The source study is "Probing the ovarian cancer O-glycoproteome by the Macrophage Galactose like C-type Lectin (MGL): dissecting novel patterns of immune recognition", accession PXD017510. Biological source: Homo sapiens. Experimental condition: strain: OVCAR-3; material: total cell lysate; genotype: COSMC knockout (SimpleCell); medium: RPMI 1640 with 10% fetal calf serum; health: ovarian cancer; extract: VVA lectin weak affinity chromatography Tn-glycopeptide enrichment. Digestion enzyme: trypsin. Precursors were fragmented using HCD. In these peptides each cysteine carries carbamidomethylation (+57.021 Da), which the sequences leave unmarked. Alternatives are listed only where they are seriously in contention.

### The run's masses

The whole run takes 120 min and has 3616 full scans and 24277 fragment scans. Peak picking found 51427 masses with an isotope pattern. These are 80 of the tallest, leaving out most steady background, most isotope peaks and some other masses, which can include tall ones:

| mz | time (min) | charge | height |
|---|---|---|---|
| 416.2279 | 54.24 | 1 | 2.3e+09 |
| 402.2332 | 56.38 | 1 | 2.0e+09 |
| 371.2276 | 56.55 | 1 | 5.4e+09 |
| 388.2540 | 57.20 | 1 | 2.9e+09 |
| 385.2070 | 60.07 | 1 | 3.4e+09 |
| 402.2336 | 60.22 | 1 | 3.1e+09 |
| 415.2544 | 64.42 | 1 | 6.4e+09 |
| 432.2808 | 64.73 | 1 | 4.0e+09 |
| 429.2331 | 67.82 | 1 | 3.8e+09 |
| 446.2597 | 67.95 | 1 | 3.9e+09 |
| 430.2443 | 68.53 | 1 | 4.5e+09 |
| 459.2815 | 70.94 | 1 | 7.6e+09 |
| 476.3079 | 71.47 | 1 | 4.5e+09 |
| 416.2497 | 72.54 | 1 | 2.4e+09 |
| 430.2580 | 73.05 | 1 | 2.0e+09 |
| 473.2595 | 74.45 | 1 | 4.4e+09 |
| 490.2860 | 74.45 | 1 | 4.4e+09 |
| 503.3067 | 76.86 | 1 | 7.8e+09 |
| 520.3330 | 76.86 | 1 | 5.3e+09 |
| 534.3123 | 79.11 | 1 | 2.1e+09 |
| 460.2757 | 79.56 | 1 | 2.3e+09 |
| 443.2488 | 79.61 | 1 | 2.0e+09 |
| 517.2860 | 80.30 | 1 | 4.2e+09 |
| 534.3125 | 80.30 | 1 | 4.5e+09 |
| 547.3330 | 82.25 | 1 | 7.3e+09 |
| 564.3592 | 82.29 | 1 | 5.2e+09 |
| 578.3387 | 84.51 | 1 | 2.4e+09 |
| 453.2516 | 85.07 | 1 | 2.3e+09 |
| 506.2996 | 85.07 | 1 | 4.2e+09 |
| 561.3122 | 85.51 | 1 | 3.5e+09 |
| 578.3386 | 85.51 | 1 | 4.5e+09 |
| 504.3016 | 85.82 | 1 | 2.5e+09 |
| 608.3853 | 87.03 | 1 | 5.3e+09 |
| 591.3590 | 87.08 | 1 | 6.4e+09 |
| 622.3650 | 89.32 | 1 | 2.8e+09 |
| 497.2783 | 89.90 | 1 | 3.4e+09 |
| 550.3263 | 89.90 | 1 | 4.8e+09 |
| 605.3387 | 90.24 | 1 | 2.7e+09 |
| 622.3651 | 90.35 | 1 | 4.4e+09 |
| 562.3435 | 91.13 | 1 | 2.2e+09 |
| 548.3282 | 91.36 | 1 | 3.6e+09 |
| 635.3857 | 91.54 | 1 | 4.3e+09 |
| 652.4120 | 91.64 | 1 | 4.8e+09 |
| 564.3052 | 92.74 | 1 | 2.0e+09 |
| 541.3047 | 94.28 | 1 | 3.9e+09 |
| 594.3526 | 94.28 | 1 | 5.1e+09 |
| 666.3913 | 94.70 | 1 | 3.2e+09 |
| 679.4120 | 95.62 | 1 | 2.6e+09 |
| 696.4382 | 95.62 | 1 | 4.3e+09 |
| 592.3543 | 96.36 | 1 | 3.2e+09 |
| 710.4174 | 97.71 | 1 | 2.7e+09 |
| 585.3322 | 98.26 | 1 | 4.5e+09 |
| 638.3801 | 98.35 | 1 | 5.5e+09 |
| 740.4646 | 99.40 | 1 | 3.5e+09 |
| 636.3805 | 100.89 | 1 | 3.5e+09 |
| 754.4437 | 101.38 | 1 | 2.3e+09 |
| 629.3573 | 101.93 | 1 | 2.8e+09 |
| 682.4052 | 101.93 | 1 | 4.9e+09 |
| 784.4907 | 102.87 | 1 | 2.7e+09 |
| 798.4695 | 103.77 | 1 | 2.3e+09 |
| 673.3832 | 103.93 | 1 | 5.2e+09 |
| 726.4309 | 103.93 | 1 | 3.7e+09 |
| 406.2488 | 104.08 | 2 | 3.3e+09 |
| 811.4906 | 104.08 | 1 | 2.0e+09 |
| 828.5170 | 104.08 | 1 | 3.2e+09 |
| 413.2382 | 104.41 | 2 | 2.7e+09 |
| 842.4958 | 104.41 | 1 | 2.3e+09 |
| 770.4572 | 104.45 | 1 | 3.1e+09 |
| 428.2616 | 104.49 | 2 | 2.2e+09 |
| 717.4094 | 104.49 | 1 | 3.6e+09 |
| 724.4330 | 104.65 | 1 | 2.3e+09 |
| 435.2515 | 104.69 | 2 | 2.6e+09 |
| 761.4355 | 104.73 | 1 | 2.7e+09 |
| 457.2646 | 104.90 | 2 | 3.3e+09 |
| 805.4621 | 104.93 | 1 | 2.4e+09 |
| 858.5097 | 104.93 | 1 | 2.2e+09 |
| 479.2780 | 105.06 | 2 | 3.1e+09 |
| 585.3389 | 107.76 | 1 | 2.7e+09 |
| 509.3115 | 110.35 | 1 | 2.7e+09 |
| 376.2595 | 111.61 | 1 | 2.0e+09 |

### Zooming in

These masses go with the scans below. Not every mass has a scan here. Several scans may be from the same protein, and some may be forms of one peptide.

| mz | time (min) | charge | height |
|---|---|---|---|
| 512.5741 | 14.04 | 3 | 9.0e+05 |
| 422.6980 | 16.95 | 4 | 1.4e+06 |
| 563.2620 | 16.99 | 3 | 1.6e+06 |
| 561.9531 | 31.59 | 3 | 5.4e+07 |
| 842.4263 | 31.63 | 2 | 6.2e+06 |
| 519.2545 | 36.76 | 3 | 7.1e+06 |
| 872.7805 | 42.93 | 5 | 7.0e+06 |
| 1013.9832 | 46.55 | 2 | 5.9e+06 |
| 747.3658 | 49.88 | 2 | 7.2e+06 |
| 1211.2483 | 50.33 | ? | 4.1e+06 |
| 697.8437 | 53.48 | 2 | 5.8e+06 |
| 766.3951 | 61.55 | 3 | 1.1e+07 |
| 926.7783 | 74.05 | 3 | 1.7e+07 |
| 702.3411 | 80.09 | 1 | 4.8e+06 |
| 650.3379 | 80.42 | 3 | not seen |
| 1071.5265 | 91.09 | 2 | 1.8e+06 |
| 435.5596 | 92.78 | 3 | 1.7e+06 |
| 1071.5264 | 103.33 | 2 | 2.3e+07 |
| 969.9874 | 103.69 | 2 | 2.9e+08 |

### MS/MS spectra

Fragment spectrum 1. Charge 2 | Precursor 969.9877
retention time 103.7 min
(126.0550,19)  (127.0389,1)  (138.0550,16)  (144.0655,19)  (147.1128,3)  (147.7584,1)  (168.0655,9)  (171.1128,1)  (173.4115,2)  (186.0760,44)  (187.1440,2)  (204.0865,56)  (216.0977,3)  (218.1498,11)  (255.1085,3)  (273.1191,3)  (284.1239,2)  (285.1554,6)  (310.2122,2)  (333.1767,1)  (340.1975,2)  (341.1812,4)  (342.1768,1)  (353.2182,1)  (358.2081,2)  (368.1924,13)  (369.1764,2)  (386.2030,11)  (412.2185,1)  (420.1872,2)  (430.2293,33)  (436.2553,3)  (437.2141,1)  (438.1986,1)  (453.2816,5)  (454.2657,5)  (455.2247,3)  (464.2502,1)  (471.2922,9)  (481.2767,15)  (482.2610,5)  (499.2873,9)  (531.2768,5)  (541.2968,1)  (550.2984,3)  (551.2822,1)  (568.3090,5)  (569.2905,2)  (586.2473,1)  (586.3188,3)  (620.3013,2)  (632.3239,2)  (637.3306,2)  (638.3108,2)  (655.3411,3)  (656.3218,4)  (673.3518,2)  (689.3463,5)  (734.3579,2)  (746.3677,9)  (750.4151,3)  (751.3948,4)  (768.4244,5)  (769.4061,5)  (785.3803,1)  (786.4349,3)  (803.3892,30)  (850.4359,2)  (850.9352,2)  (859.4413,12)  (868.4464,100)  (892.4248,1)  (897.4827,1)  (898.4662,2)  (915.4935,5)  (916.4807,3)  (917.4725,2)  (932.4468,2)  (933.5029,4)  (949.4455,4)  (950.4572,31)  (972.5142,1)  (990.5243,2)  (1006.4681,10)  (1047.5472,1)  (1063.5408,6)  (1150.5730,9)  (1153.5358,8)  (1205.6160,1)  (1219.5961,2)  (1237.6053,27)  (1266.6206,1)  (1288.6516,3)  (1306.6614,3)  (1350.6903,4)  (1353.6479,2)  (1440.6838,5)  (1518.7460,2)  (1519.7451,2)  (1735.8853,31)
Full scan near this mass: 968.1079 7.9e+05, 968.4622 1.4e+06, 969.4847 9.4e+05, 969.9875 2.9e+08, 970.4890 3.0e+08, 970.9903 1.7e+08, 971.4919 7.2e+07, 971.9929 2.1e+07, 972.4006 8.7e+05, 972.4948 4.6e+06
Candidates, best first:
  LGNTISSLFGGGTTPDAK + O-linked sugar of composition HexNAc1 (+203.079 Da) (site open): 90%
From: Hypoxia up-regulated protein 1 (HYOU1, Q9Y4L1)
Annotated peaks: 138.0550 -> HexNAc fragment, 144.0655 -> HexNAc fragment, 147.1128 -> y1, 168.0655 -> HexNAc-2H2O, 171.1128 -> b2, 186.0760 -> HexNAc-H2O, 204.0865 -> HexNAc, 216.0977 -> internal-NT, 218.1498 -> y2, 255.1085 -> internal-GNT-H2O, 273.1191 -> internal-GNT, 284.1239 -> internal-PDA, 285.1554 -> b3, 333.1767 -> y3, 358.2081 -> a4, 368.1924 -> b4-H2O, 369.1764 -> b4-NH3, 386.2030 -> b4, 412.2185 -> y4-H2O, 430.2293 -> y4, 471.2922 -> a5, 481.2767 -> b5-H2O, 482.2610 -> b5-NH3, 499.2873 -> b5, 531.2768 -> y5, 568.3090 -> b6-H2O, 569.2905 -> b6-NH3, 586.3188 -> b6, 632.3239 -> y6, 655.3411 -> b7-H2O, 656.3218 -> b7-NH3, 673.3518 -> b7, 689.3463 -> y7, 746.3677 -> y8, 768.4244 -> b8-H2O, 769.4061 -> b8-NH3, 785.3803 -> y9-H2O, 786.4349 -> b8, 803.3892 -> y9, 868.4464 -> Y0²⁺, 915.4935 -> b9-H2O, 916.4807 -> b9-NH3, 932.4468 -> y10-H2O, 933.5029 -> b9, 950.4572 -> y10, 972.5142 -> b10-H2O, 990.5243 -> b10, 1047.5472 -> b11, 1063.5408 -> y11, 1150.5730 -> y12, 1205.6160 -> b13, 1219.5961 -> y13-H2O, 1237.6053 -> y13, 1288.6516 -> b14-H2O, 1306.6614 -> b14, 1350.6903 -> y14, 1518.7460 -> b16, 1519.7451 -> b16 13C, 1735.8853 -> Y0

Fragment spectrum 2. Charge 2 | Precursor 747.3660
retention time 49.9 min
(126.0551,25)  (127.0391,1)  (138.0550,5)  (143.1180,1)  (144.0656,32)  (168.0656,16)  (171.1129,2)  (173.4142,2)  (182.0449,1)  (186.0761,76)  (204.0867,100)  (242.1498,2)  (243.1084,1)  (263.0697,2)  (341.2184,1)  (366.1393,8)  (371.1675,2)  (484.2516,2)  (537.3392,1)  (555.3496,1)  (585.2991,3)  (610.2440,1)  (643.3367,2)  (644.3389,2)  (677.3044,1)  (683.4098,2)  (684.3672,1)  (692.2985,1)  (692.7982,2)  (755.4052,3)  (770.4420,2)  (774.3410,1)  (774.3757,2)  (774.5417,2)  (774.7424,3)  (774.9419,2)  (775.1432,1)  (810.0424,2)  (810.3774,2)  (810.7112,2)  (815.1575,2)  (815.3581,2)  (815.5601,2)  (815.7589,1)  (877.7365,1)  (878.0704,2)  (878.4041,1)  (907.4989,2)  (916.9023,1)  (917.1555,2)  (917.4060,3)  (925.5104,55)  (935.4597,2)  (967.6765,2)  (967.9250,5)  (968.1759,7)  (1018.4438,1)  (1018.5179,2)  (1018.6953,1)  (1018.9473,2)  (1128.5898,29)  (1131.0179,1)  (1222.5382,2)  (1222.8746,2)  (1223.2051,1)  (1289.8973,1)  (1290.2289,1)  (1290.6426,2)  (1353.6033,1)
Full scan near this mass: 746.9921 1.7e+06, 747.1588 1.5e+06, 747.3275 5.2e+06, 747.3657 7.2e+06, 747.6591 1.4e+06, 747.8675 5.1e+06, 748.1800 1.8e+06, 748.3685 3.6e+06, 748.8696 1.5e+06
Candidates, best first:
  AVAVTLQSH, carrying O-linked sugar of composition HexNAc2Hex1 (+568.212 Da) at an undetermined site: 90%
From: Protein YIPF3 (YIPF3, Q9GZM5)
Annotated peaks: 138.0550 -> HexNAc fragment, 143.1180 -> a2, 144.0656 -> HexNAc fragment, 168.0656 -> HexNAc-2H2O, 171.1129 -> b2, 186.0761 -> HexNAc-H2O, 204.0867 -> HexNAc, 242.1498 -> b3, 243.1084 -> y2, 341.2184 -> b4, 366.1393 -> HexHexNAc, 371.1675 -> y3, 484.2516 -> y4, 537.3392 -> b6-H2O, 555.3496 -> b6, 585.2991 -> y5, 683.4098 -> b7, 684.3672 -> y6, 755.4052 -> y7, 770.4420 -> b8, 925.5104 -> Y0, 1128.5898 -> Y1

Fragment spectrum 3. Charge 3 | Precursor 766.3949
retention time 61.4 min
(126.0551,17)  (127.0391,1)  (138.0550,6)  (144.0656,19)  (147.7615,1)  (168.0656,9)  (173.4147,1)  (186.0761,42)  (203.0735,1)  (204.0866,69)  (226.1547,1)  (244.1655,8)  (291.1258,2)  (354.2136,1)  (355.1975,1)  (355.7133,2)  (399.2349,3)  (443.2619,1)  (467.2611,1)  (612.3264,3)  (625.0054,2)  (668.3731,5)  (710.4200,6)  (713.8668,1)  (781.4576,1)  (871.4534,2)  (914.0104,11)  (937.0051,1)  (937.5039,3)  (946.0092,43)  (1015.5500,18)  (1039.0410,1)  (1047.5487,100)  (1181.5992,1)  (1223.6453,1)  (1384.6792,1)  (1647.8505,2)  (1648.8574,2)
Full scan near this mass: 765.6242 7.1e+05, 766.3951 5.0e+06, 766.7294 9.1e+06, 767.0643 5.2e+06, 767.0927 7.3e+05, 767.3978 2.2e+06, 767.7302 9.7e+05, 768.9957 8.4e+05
Candidates, best first: not identified

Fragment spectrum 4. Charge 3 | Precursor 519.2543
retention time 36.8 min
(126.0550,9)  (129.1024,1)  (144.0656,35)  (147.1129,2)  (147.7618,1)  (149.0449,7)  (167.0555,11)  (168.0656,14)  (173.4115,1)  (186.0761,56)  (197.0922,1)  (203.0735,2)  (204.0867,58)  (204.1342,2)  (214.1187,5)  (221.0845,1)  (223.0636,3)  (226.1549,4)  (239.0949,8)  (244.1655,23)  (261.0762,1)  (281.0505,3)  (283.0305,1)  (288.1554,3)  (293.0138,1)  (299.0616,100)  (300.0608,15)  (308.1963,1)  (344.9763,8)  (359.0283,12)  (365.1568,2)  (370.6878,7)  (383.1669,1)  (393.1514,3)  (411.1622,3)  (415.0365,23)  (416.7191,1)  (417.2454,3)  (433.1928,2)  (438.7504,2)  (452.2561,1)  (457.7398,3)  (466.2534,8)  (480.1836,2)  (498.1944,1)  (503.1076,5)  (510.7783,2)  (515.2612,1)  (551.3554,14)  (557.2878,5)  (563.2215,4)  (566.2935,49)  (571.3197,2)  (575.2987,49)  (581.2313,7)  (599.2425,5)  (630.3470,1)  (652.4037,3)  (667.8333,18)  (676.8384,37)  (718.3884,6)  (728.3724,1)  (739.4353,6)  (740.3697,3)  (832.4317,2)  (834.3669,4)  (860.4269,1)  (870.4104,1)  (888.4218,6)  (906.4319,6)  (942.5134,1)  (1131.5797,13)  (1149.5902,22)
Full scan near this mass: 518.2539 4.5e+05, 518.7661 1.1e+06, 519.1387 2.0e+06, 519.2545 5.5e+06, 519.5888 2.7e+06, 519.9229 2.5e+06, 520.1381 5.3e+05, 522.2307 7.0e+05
Candidates, best first:
  ESGHS[HexNAc]T[HexNAc]PPLPK: 25%
  ES[HexNAc]GHS[HexNAc]TPPLPK: 15%
From: Neural proliferation differentiation and control protein 1 (NPDC1, Q9NQX5), if the peptide is right
Annotated peaks (best match): 129.1024 -> y1-H2O, 147.1129 -> y1, 226.1549 -> y2-H2O, 244.1655 -> y2, 383.1669 -> a4, 393.1514 -> b4-H2O, 411.1622 -> b4, 551.3554 -> y5

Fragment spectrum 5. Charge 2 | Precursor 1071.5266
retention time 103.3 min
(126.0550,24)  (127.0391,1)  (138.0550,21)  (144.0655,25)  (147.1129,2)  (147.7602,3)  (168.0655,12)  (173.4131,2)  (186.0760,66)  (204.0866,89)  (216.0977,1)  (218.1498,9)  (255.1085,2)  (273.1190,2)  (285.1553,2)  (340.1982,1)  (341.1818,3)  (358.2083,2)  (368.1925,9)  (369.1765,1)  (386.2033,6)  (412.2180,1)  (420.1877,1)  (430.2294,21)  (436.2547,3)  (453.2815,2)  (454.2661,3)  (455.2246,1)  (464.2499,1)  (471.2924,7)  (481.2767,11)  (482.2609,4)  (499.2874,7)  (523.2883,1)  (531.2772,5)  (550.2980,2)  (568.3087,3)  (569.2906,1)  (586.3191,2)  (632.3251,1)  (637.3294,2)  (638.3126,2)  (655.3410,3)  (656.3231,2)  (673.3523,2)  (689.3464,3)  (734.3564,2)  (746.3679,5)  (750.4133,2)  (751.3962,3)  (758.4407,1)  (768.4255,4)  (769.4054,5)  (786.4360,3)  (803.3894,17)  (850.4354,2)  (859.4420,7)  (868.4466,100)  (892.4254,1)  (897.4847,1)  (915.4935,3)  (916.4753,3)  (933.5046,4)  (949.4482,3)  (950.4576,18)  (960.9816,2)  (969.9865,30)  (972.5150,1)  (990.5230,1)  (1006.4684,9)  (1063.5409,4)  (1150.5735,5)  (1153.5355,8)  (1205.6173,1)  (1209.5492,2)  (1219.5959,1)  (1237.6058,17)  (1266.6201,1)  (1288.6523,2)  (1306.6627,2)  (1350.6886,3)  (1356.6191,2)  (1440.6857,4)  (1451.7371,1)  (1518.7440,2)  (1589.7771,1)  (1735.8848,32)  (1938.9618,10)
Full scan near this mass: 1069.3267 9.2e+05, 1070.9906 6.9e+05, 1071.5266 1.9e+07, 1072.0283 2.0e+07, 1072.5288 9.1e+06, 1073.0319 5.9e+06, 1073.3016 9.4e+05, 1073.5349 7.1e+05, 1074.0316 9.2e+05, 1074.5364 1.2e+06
Candidates, best first:
  LGNTISSLFGGGTTPDAK with O-linked sugar of composition HexNAc2 (+406.159 Da); the site is not settled: 90%
From: Hypoxia up-regulated protein 1 (HYOU1, Q9Y4L1)
Annotated peaks: 138.0550 -> HexNAc fragment, 144.0655 -> HexNAc fragment, 147.1129 -> y1, 168.0655 -> HexNAc-2H2O, 186.0760 -> HexNAc-H2O, 204.0866 -> HexNAc, 216.0977 -> internal-NT, 218.1498 -> y2, 255.1085 -> internal-GNT-H2O, 273.1190 -> internal-GNT, 285.1553 -> b3, 358.2083 -> a4, 368.1925 -> b4-H2O, 369.1765 -> b4-NH3, 386.2033 -> b4, 412.2180 -> y4-H2O, 430.2294 -> y4, 471.2924 -> a5, 481.2767 -> b5-H2O, 482.2609 -> b5-NH3, 499.2874 -> b5, 531.2772 -> y5, 568.3087 -> b6-H2O, 569.2906 -> b6-NH3, 586.3191 -> b6, 632.3251 -> y6, 655.3410 -> b7-H2O, 656.3231 -> b7-NH3, 673.3523 -> b7, 689.3464 -> y7, 746.3679 -> y8, 758.4407 -> a8, 768.4255 -> b8-H2O, 769.4054 -> b8-NH3, 786.4360 -> b8, 803.3894 -> y9, 868.4466 -> Y0²⁺, 915.4935 -> b9-H2O, 916.4753 -> b9-NH3, 933.5046 -> b9, 950.4576 -> y10, 969.9865 -> Y1²⁺, 972.5150 -> b10-H2O, 990.5230 -> b10, 1063.5409 -> y11, 1150.5735 -> y12, 1205.6173 -> b13, 1219.5959 -> y13-H2O, 1237.6058 -> y13, 1288.6523 -> b14-H2O, 1306.6627 -> b14, 1350.6886 -> y14, 1451.7371 -> y15, 1518.7440 -> b16, 1589.7771 -> b17, 1735.8848 -> Y0, 1938.9618 -> Y1

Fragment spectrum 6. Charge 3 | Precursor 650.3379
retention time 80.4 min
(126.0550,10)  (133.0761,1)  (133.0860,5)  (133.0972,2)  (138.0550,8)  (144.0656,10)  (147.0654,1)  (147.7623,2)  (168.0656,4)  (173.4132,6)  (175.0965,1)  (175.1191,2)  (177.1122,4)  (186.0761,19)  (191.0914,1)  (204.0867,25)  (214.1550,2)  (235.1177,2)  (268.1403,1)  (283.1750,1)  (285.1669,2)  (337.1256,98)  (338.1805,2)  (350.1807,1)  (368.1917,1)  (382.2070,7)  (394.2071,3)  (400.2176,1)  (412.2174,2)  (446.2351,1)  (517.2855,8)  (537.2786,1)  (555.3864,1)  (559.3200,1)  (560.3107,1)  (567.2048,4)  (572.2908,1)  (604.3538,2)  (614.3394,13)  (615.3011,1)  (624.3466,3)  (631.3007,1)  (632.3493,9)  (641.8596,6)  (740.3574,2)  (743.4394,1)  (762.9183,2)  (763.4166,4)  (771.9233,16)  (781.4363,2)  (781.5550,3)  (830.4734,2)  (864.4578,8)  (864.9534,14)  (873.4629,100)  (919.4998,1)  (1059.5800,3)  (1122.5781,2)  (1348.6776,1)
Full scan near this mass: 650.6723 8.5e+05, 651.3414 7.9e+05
Candidates, best first: unassigned

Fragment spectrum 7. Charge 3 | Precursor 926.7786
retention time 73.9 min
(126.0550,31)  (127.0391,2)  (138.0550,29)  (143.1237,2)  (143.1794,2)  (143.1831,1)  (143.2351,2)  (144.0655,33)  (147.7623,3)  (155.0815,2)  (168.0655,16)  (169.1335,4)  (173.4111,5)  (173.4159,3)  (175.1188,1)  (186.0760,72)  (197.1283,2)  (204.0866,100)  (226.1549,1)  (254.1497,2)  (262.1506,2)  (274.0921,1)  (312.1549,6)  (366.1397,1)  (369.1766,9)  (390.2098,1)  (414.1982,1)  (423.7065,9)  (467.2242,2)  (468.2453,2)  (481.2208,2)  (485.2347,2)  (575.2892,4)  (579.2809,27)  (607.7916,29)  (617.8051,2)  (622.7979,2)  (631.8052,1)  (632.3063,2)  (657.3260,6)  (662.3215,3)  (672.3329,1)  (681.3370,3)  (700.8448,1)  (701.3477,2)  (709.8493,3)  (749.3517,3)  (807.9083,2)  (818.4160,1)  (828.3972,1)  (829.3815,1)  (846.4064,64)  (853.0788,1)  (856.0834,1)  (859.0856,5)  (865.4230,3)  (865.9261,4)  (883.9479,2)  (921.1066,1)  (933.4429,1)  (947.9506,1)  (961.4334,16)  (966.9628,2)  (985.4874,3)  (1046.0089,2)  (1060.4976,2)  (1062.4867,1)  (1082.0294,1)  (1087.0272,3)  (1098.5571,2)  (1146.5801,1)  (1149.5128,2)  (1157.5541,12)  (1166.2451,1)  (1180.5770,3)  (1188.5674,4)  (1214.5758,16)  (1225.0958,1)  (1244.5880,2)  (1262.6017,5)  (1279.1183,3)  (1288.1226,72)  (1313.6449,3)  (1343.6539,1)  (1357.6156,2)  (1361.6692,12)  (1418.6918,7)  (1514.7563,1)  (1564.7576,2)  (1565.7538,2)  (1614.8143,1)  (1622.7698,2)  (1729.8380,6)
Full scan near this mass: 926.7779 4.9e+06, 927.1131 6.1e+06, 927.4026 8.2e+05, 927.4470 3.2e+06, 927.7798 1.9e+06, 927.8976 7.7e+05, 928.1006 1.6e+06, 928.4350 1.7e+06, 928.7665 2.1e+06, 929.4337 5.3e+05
Candidates, best first: no confident match

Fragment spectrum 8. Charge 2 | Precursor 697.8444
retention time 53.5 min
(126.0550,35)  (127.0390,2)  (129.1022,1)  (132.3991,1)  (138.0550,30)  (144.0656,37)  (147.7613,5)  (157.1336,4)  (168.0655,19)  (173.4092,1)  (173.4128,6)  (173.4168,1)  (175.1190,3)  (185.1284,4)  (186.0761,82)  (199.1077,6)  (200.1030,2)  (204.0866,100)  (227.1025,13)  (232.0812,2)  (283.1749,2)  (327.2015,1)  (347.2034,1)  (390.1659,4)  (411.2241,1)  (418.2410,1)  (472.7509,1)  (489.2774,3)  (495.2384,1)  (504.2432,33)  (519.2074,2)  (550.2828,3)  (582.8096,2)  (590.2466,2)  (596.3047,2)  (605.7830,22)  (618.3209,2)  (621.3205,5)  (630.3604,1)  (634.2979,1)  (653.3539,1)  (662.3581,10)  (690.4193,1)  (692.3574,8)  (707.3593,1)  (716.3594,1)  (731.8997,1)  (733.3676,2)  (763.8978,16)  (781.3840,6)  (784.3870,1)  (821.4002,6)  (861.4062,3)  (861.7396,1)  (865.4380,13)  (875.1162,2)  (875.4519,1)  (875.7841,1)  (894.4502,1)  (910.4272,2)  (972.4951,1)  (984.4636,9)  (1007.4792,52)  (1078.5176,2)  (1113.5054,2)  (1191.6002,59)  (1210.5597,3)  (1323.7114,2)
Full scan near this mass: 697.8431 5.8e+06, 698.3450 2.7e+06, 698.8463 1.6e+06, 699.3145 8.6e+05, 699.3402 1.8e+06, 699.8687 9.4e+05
Candidates, best first:
  LAPEYEAAAT[Glycan:O-HexNAc1]R: 90%
From: Protein disulfide-isomerase A3 (PDIA3, P30101)
Annotated peaks: 138.0550 -> HexNAc fragment, 144.0656 -> HexNAc fragment, 157.1336 -> a2, 168.0655 -> HexNAc-2H2O, 175.1190 -> y1, 185.1284 -> b2, 186.0761 -> HexNAc-H2O, 199.1077 -> internal-PE-CO, 204.0866 -> HexNAc, 227.1025 -> internal-PE, 347.2034 -> y3, 390.1659 -> internal-PEY, 411.2241 -> b4, 418.2410 -> y4, 489.2774 -> y5, 495.2384 -> y9-H2O²⁺, 504.2432 -> y9²⁺, 519.2074 -> internal-PEYE, 590.2466 -> internal-PEYEA, 596.3047 -> Y0²⁺, 618.3209 -> y6, 781.3840 -> y7, 910.4272 -> y8, 1007.4792 -> y9, 1078.5176 -> y10, 1191.6002 -> Y0

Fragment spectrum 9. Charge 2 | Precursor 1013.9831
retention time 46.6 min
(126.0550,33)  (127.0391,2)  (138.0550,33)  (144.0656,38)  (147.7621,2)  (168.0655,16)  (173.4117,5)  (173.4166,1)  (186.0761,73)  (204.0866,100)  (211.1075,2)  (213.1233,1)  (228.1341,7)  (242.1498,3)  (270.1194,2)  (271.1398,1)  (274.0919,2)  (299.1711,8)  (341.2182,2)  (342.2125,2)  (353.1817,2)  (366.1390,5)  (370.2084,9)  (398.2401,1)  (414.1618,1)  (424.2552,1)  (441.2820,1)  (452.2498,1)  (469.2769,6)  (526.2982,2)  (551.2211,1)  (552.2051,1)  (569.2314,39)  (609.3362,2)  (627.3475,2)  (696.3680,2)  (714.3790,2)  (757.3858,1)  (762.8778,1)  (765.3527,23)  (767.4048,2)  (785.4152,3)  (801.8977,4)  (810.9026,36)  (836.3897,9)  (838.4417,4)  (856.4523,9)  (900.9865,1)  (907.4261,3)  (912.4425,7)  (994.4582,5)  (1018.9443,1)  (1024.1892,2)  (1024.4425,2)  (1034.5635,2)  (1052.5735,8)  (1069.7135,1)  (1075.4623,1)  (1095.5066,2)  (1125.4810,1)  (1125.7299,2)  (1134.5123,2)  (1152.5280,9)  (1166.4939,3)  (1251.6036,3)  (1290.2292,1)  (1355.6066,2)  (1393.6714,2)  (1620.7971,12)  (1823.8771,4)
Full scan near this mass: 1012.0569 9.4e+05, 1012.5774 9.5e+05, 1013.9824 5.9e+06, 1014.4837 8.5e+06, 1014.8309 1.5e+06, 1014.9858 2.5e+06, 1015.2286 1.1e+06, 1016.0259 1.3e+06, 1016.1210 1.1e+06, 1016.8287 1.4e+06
Candidates, best first:
  VQAAVGT[HexNAc]S[HexNAc]AAPVPSDNH: 70%
  VQAAVGTSAAPVPS[HexNAc]DN[HexNAc]H: 10%
From: Apolipoprotein E (APOE, P02649), if the peptide is right
Annotated peaks (best match): 211.1075 -> b2-NH3, 228.1341 -> b2, 270.1194 -> y2, 299.1711 -> b3, 342.2125 -> a4, 353.1817 -> b4-NH3, 370.2084 -> b4, 441.2820 -> a5, 452.2498 -> b5-NH3, 469.2769 -> b5, 526.2982 -> b6, 551.2211 -> y5-H2O, 552.2051 -> y5-NH3, 569.2314 -> y5, 765.3527 -> y7, 836.3897 -> y8, 907.4261 -> y9

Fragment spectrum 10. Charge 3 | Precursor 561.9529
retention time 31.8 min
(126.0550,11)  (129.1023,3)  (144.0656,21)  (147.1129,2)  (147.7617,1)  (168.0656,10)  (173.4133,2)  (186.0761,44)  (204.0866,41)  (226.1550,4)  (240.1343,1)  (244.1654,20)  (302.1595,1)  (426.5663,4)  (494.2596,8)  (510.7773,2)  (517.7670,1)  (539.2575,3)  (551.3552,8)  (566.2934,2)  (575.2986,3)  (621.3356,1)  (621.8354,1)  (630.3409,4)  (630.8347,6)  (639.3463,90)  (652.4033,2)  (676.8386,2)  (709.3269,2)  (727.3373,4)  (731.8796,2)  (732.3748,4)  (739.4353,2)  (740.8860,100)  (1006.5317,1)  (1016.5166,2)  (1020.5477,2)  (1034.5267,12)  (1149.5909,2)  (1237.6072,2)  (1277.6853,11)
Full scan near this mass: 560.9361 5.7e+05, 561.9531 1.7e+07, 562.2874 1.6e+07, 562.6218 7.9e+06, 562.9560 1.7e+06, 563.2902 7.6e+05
Candidates, best first:
  KESGHS[HexNAc]T[HexNAc]PPLPK: 20%
  KES[HexNAc]GHS[HexNAc]TPPLPK: 15%
From: Neural proliferation differentiation and control protein 1 (NPDC1, Q9NQX5), if the peptide is right
Annotated peaks (best match): 129.1023 -> y1-H2O, 147.1129 -> y1, 226.1550 -> y2-H2O, 240.1343 -> b2-H2O, 244.1654 -> y2, 539.2575 -> b5, 551.3552 -> y5

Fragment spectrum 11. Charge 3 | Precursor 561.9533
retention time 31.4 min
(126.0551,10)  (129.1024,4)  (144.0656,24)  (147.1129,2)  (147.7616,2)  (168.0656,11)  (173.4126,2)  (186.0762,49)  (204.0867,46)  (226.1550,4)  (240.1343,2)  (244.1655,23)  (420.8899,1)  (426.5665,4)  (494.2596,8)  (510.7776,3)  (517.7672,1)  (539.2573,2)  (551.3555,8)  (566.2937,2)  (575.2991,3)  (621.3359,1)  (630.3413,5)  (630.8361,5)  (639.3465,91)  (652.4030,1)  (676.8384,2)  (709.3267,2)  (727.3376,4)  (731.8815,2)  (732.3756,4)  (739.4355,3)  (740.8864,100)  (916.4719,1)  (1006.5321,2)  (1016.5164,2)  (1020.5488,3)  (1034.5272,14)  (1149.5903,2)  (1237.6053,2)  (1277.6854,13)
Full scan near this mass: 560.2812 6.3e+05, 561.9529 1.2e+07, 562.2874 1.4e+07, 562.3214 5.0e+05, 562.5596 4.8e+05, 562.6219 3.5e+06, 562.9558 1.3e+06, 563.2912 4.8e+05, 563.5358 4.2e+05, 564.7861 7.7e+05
Candidates, best first: no peptide assigned

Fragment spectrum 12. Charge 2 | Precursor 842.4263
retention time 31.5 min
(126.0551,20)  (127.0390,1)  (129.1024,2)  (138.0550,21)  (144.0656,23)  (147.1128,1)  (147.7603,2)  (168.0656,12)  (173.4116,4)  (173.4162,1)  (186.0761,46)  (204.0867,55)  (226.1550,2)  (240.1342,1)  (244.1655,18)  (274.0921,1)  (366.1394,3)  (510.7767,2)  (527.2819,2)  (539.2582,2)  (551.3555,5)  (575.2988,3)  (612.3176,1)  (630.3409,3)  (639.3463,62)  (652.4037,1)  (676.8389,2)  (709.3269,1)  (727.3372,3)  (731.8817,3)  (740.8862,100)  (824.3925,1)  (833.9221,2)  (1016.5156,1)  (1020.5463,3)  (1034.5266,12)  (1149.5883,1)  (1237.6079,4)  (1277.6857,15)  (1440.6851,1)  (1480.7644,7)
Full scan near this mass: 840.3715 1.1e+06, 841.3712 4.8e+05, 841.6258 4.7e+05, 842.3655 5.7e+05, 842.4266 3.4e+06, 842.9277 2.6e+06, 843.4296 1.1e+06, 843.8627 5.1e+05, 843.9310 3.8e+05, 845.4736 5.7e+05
Candidates, best first: unidentified

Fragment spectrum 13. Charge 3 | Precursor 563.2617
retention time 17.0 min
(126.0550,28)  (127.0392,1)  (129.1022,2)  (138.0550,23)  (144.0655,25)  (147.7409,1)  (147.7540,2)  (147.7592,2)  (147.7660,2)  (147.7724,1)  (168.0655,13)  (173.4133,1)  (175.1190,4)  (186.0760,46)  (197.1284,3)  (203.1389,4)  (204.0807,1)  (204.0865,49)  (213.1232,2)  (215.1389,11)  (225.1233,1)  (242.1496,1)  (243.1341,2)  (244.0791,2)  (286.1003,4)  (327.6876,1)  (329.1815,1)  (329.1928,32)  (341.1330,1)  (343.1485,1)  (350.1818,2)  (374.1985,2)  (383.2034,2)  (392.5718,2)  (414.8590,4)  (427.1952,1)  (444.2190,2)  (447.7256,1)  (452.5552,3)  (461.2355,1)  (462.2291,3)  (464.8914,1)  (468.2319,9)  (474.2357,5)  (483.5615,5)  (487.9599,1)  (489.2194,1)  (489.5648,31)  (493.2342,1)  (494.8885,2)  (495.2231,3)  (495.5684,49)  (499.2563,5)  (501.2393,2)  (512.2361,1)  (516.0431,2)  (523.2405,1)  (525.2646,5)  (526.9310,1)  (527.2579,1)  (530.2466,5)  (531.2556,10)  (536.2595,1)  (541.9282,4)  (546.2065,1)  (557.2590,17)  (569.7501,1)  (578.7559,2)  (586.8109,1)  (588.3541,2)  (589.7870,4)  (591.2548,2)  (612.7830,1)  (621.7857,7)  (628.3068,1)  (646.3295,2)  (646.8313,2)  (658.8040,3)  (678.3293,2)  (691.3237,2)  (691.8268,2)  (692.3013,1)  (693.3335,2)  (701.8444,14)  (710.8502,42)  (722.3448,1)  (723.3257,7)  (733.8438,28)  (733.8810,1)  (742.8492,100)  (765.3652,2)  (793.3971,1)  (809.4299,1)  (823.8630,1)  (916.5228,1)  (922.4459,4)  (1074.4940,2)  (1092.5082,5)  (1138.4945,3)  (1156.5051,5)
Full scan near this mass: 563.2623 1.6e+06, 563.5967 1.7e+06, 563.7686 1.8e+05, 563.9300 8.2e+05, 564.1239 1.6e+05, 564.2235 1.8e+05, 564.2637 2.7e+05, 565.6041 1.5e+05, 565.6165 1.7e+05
Candidates, best first:
  EIEQRHT[Glycan:O-HexNAc1]M[Oxidation]DGPR: 90%
From: Heparan sulfate 2-O-sulfotransferase 1 (HS2ST1, Q7LGA3)
Annotated peaks: 138.0550 -> HexNAc fragment, 144.0655 -> HexNAc fragment, 168.0655 -> HexNAc-2H2O, 175.1190 -> y1, 186.0760 -> HexNAc-H2O, 204.0865 -> HexNAc, 215.1389 -> a2, 225.1233 -> b2-H2O, 243.1341 -> b2, 329.1928 -> y3, 414.8590 -> y10³⁺, 427.1952 -> y4-NH3, 444.2190 -> y4, 447.7256 -> b7²⁺, 452.5552 -> y11³⁺, 461.2355 -> y8-CH4SO²⁺, 493.2342 -> y8²⁺, 495.5684 -> Y0³⁺, 512.2361 -> b8-H2O²⁺, 525.2646 -> y9-CH4SO²⁺, 527.2579 -> y5-CH4SO, 541.9282 -> precursor-CH4SO³⁺, 557.2590 -> y9²⁺, 569.7501 -> b9-H2O²⁺, 578.7559 -> b9²⁺, 589.7870 -> y10-CH4SO²⁺, 591.2548 -> y5, 612.7830 -> y10-H2O²⁺, 621.7857 -> y10²⁺, 628.3068 -> y6-CH4SO, 646.3295 -> y11-CH4SO²⁺, 646.8313 -> y11-CH4SO²⁺ 13C, 678.3293 -> y11²⁺, 692.3013 -> y6, 742.8492 -> Y0²⁺, 765.3652 -> y7-CH4SO, 793.3971 -> b6, 1092.5082 -> b9-CH4SO, 1138.4945 -> b9-H2O, 1156.5051 -> b9

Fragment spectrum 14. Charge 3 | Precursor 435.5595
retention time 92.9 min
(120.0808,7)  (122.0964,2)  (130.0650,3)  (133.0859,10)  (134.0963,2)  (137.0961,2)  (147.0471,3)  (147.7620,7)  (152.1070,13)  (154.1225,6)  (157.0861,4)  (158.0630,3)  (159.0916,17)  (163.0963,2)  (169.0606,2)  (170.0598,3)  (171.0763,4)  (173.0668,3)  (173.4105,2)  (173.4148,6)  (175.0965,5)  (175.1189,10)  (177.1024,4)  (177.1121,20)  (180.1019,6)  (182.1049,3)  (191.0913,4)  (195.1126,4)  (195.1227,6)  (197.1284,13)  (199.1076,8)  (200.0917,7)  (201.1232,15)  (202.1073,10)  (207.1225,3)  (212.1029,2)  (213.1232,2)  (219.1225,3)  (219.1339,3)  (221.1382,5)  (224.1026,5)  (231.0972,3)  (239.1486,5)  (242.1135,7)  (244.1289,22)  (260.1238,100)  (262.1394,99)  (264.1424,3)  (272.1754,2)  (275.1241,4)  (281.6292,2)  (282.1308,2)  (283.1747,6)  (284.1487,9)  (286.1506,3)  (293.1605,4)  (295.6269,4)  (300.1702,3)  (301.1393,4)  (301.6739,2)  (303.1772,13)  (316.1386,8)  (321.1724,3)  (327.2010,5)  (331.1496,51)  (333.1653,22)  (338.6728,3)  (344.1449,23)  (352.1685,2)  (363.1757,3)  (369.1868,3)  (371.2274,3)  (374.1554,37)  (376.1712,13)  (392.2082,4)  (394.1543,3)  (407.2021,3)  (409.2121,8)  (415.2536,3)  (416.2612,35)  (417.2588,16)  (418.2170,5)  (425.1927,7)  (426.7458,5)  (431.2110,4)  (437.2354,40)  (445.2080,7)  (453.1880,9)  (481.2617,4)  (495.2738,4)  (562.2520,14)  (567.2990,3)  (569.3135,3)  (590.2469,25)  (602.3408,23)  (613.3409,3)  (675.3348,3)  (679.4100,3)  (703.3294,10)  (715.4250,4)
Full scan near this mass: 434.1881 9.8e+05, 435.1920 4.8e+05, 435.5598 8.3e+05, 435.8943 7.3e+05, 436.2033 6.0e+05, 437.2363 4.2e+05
Candidates, best first:
  [Gln->pyro-Glu]-QGFHHLWLQR: 99%
From: U3 small nucleolar RNA-associated protein 4 homolog (UTP4, Q969X6)
Annotated peaks: 120.0808 -> imm F, 159.0916 -> imm W, 169.0606 -> b2, 175.1189 -> y1, 286.1506 -> y2-NH3, 293.1605 -> y4-NH3²⁺, 295.6269 -> b5²⁺, 301.6739 -> y4²⁺, 303.1772 -> y2, 352.1685 -> b6²⁺, 416.2612 -> y3, 425.1927 -> a4, 426.7458 -> y6²⁺, 445.2080 -> b7²⁺, 453.1880 -> b4, 495.2738 -> y7²⁺, 562.2520 -> a5, 590.2469 -> b5, 602.3408 -> y4, 675.3348 -> a6, 703.3294 -> b6, 715.4250 -> y5

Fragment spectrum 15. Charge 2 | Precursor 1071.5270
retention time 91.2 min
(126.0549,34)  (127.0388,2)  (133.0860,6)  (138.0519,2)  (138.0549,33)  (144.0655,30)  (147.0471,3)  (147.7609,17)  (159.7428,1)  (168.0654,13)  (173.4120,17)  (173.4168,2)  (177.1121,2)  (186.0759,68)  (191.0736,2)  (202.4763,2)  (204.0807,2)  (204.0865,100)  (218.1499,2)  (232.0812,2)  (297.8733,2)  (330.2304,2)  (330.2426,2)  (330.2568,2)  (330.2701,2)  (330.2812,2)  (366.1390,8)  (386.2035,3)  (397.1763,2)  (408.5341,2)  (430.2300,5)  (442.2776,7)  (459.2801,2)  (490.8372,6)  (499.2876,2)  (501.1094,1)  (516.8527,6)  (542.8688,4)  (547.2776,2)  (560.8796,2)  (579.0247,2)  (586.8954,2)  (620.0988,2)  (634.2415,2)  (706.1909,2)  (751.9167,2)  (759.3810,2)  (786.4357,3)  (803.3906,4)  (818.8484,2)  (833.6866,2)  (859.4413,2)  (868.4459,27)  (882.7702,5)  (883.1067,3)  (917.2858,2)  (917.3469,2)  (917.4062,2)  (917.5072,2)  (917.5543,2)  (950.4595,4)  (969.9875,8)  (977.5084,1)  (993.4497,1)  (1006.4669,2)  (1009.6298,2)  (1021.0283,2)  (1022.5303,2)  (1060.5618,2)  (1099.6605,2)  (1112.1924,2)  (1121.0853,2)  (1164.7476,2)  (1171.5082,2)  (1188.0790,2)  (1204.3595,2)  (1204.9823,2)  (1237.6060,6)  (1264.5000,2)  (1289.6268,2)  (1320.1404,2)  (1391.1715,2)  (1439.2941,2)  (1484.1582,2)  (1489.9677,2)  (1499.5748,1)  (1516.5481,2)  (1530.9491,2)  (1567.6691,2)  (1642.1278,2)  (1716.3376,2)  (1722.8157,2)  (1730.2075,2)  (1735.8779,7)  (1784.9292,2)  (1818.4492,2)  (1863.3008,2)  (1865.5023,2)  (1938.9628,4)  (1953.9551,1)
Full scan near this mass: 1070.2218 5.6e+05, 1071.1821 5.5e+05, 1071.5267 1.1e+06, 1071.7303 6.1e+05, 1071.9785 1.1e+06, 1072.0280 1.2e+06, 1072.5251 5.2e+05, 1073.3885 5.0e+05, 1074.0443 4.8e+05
Candidates, best first:
  LGNTIS[HexNAc]S[HexNAc]LFGGGTTPDAK: 20%
  LGN[HexNAc]T[HexNAc]ISSLFGGGTTPDAK: 15%
From: Hypoxia up-regulated protein 1 (HYOU1, Q9Y4L1), if the peptide is right
Annotated peaks (best match): 218.1499 -> y2, 386.2035 -> b4, 430.2300 -> y4, 499.2876 -> b5, 803.3906 -> y9, 950.4595 -> y10, 1006.4669 -> y17-NH3²⁺

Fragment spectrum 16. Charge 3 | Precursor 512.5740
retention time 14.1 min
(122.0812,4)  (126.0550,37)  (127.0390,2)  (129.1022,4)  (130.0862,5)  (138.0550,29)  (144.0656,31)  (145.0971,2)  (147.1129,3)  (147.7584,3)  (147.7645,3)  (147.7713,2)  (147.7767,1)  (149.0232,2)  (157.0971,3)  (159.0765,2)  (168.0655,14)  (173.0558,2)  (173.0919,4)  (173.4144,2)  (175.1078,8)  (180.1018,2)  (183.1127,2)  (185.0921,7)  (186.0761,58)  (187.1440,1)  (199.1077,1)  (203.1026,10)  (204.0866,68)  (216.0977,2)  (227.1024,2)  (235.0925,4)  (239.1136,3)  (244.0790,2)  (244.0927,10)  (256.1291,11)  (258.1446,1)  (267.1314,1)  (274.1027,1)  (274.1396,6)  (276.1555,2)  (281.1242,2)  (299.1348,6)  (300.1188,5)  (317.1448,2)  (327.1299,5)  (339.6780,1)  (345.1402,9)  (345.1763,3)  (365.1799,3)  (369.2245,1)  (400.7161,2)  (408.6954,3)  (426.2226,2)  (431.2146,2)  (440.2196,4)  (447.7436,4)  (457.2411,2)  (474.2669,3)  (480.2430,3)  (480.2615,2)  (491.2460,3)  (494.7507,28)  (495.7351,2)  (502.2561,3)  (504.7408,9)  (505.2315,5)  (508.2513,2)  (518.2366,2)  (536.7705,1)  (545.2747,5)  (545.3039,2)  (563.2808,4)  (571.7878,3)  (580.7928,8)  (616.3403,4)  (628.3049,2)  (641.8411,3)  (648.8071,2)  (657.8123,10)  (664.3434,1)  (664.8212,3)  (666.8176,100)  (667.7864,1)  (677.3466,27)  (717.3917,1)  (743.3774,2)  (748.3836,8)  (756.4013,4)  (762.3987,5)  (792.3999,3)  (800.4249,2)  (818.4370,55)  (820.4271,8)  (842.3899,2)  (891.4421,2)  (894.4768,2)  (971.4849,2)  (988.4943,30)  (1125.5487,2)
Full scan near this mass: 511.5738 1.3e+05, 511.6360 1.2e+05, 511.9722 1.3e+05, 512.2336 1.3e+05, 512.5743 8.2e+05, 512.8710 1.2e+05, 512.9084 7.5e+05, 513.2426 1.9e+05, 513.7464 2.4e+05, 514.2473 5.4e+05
Candidates, best first:
  GDATPEGEKATEK with O-linked sugar of composition HexNAc1 (+203.079 Da); the site is not settled: 90%
From: Hypoxia up-regulated protein 1 (HYOU1, Q9Y4L1)
Annotated peaks: 129.1022 -> y1-H2O, 130.0862 -> y1-NH3, 138.0550 -> HexNAc fragment, 144.0656 -> HexNAc fragment, 145.0971 -> internal-AT-CO, 147.1129 -> y1, 168.0655 -> HexNAc-2H2O, 173.0558 -> b2, 173.0919 -> internal-AT, 180.1018 -> y3-H2O²⁺, 186.0761 -> HexNAc-H2O, 199.1077 -> internal-TP, 204.0866 -> HexNAc, 216.0977 -> a3, 227.1024 -> internal-PE, 244.0927 -> b3, 258.1446 -> y2-H2O, 276.1555 -> y2, 317.1448 -> a4, 327.1299 -> b4-H2O, 345.1402 -> b4, 431.2146 -> y4-NH3, 494.7507 -> y9²⁺, 545.2747 -> y10²⁺, 571.7878 -> y11-H2O²⁺, 580.7928 -> y11²⁺, 666.8176 -> Y0²⁺, 762.3987 -> y7, 891.4421 -> y8, 988.4943 -> y9

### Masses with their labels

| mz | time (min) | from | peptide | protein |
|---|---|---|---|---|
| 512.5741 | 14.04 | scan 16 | GDATPEGEKATEK, carrying O-linked sugar of composition HexNAc1 (+203.079 Da) at an undetermined site | HYOU1 |
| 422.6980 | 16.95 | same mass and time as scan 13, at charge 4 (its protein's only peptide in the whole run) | EIEQRHT[Glycan:O-HexNAc1]M[Oxidation]DGPR | HS2ST1 (rests on one peptide) |
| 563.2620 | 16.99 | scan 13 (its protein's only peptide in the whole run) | EIEQRHT[Glycan:O-HexNAc1]M[Oxidation]DGPR | HS2ST1 (rests on one peptide) |
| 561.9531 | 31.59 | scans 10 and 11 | KESGHS[HexNAc]T[HexNAc]PPLPK (only a guess) | NPDC1, if the peptide is right |
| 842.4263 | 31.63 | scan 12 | unassigned | - |
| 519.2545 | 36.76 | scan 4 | ESGHS[HexNAc]T[HexNAc]PPLPK (only a guess) | NPDC1, if the peptide is right |
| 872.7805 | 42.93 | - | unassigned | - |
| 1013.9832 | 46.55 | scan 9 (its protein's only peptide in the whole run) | VQAAVGT[HexNAc]S[HexNAc]AAPVPSDNH (uncertain) | APOE, if the peptide is right (rests on one peptide) |
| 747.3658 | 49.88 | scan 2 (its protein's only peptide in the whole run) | AVAVTLQSH + O-linked sugar of composition HexNAc2Hex1 (+568.212 Da) (site open) | YIPF3 (rests on one peptide) |
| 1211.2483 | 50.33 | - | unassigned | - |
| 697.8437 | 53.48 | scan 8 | LAPEYEAAAT[Glycan:O-HexNAc1]R | PDIA3 |
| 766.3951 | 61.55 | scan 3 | unassigned | - |
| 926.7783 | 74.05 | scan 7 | unassigned | - |
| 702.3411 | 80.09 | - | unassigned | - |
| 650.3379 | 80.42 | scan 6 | unassigned | - |
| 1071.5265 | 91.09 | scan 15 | LGNTIS[HexNAc]S[HexNAc]LFGGGTTPDAK (only a guess) | HYOU1, if the peptide is right |
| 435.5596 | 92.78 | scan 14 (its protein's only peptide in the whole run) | [Gln->pyro-Glu]-QGFHHLWLQR | UTP4 (rests on one peptide) |
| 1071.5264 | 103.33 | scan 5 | LGNTISSLFGGGTTPDAK, carrying O-linked sugar of composition HexNAc2 (+406.159 Da) at an undetermined site | HYOU1 |
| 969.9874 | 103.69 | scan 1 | LGNTISSLFGGGTTPDAK plus O-linked sugar of composition HexNAc1 (+203.079 Da), site not determined | HYOU1 |

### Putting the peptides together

- Scans 1, 5 and 16: 2 peptides of Hypoxia up-regulated protein 1 (HYOU1, Q9Y4L1). These scans cover residues 577-594 and 643-655 of its 999 residues. Scan 15 may belong here too.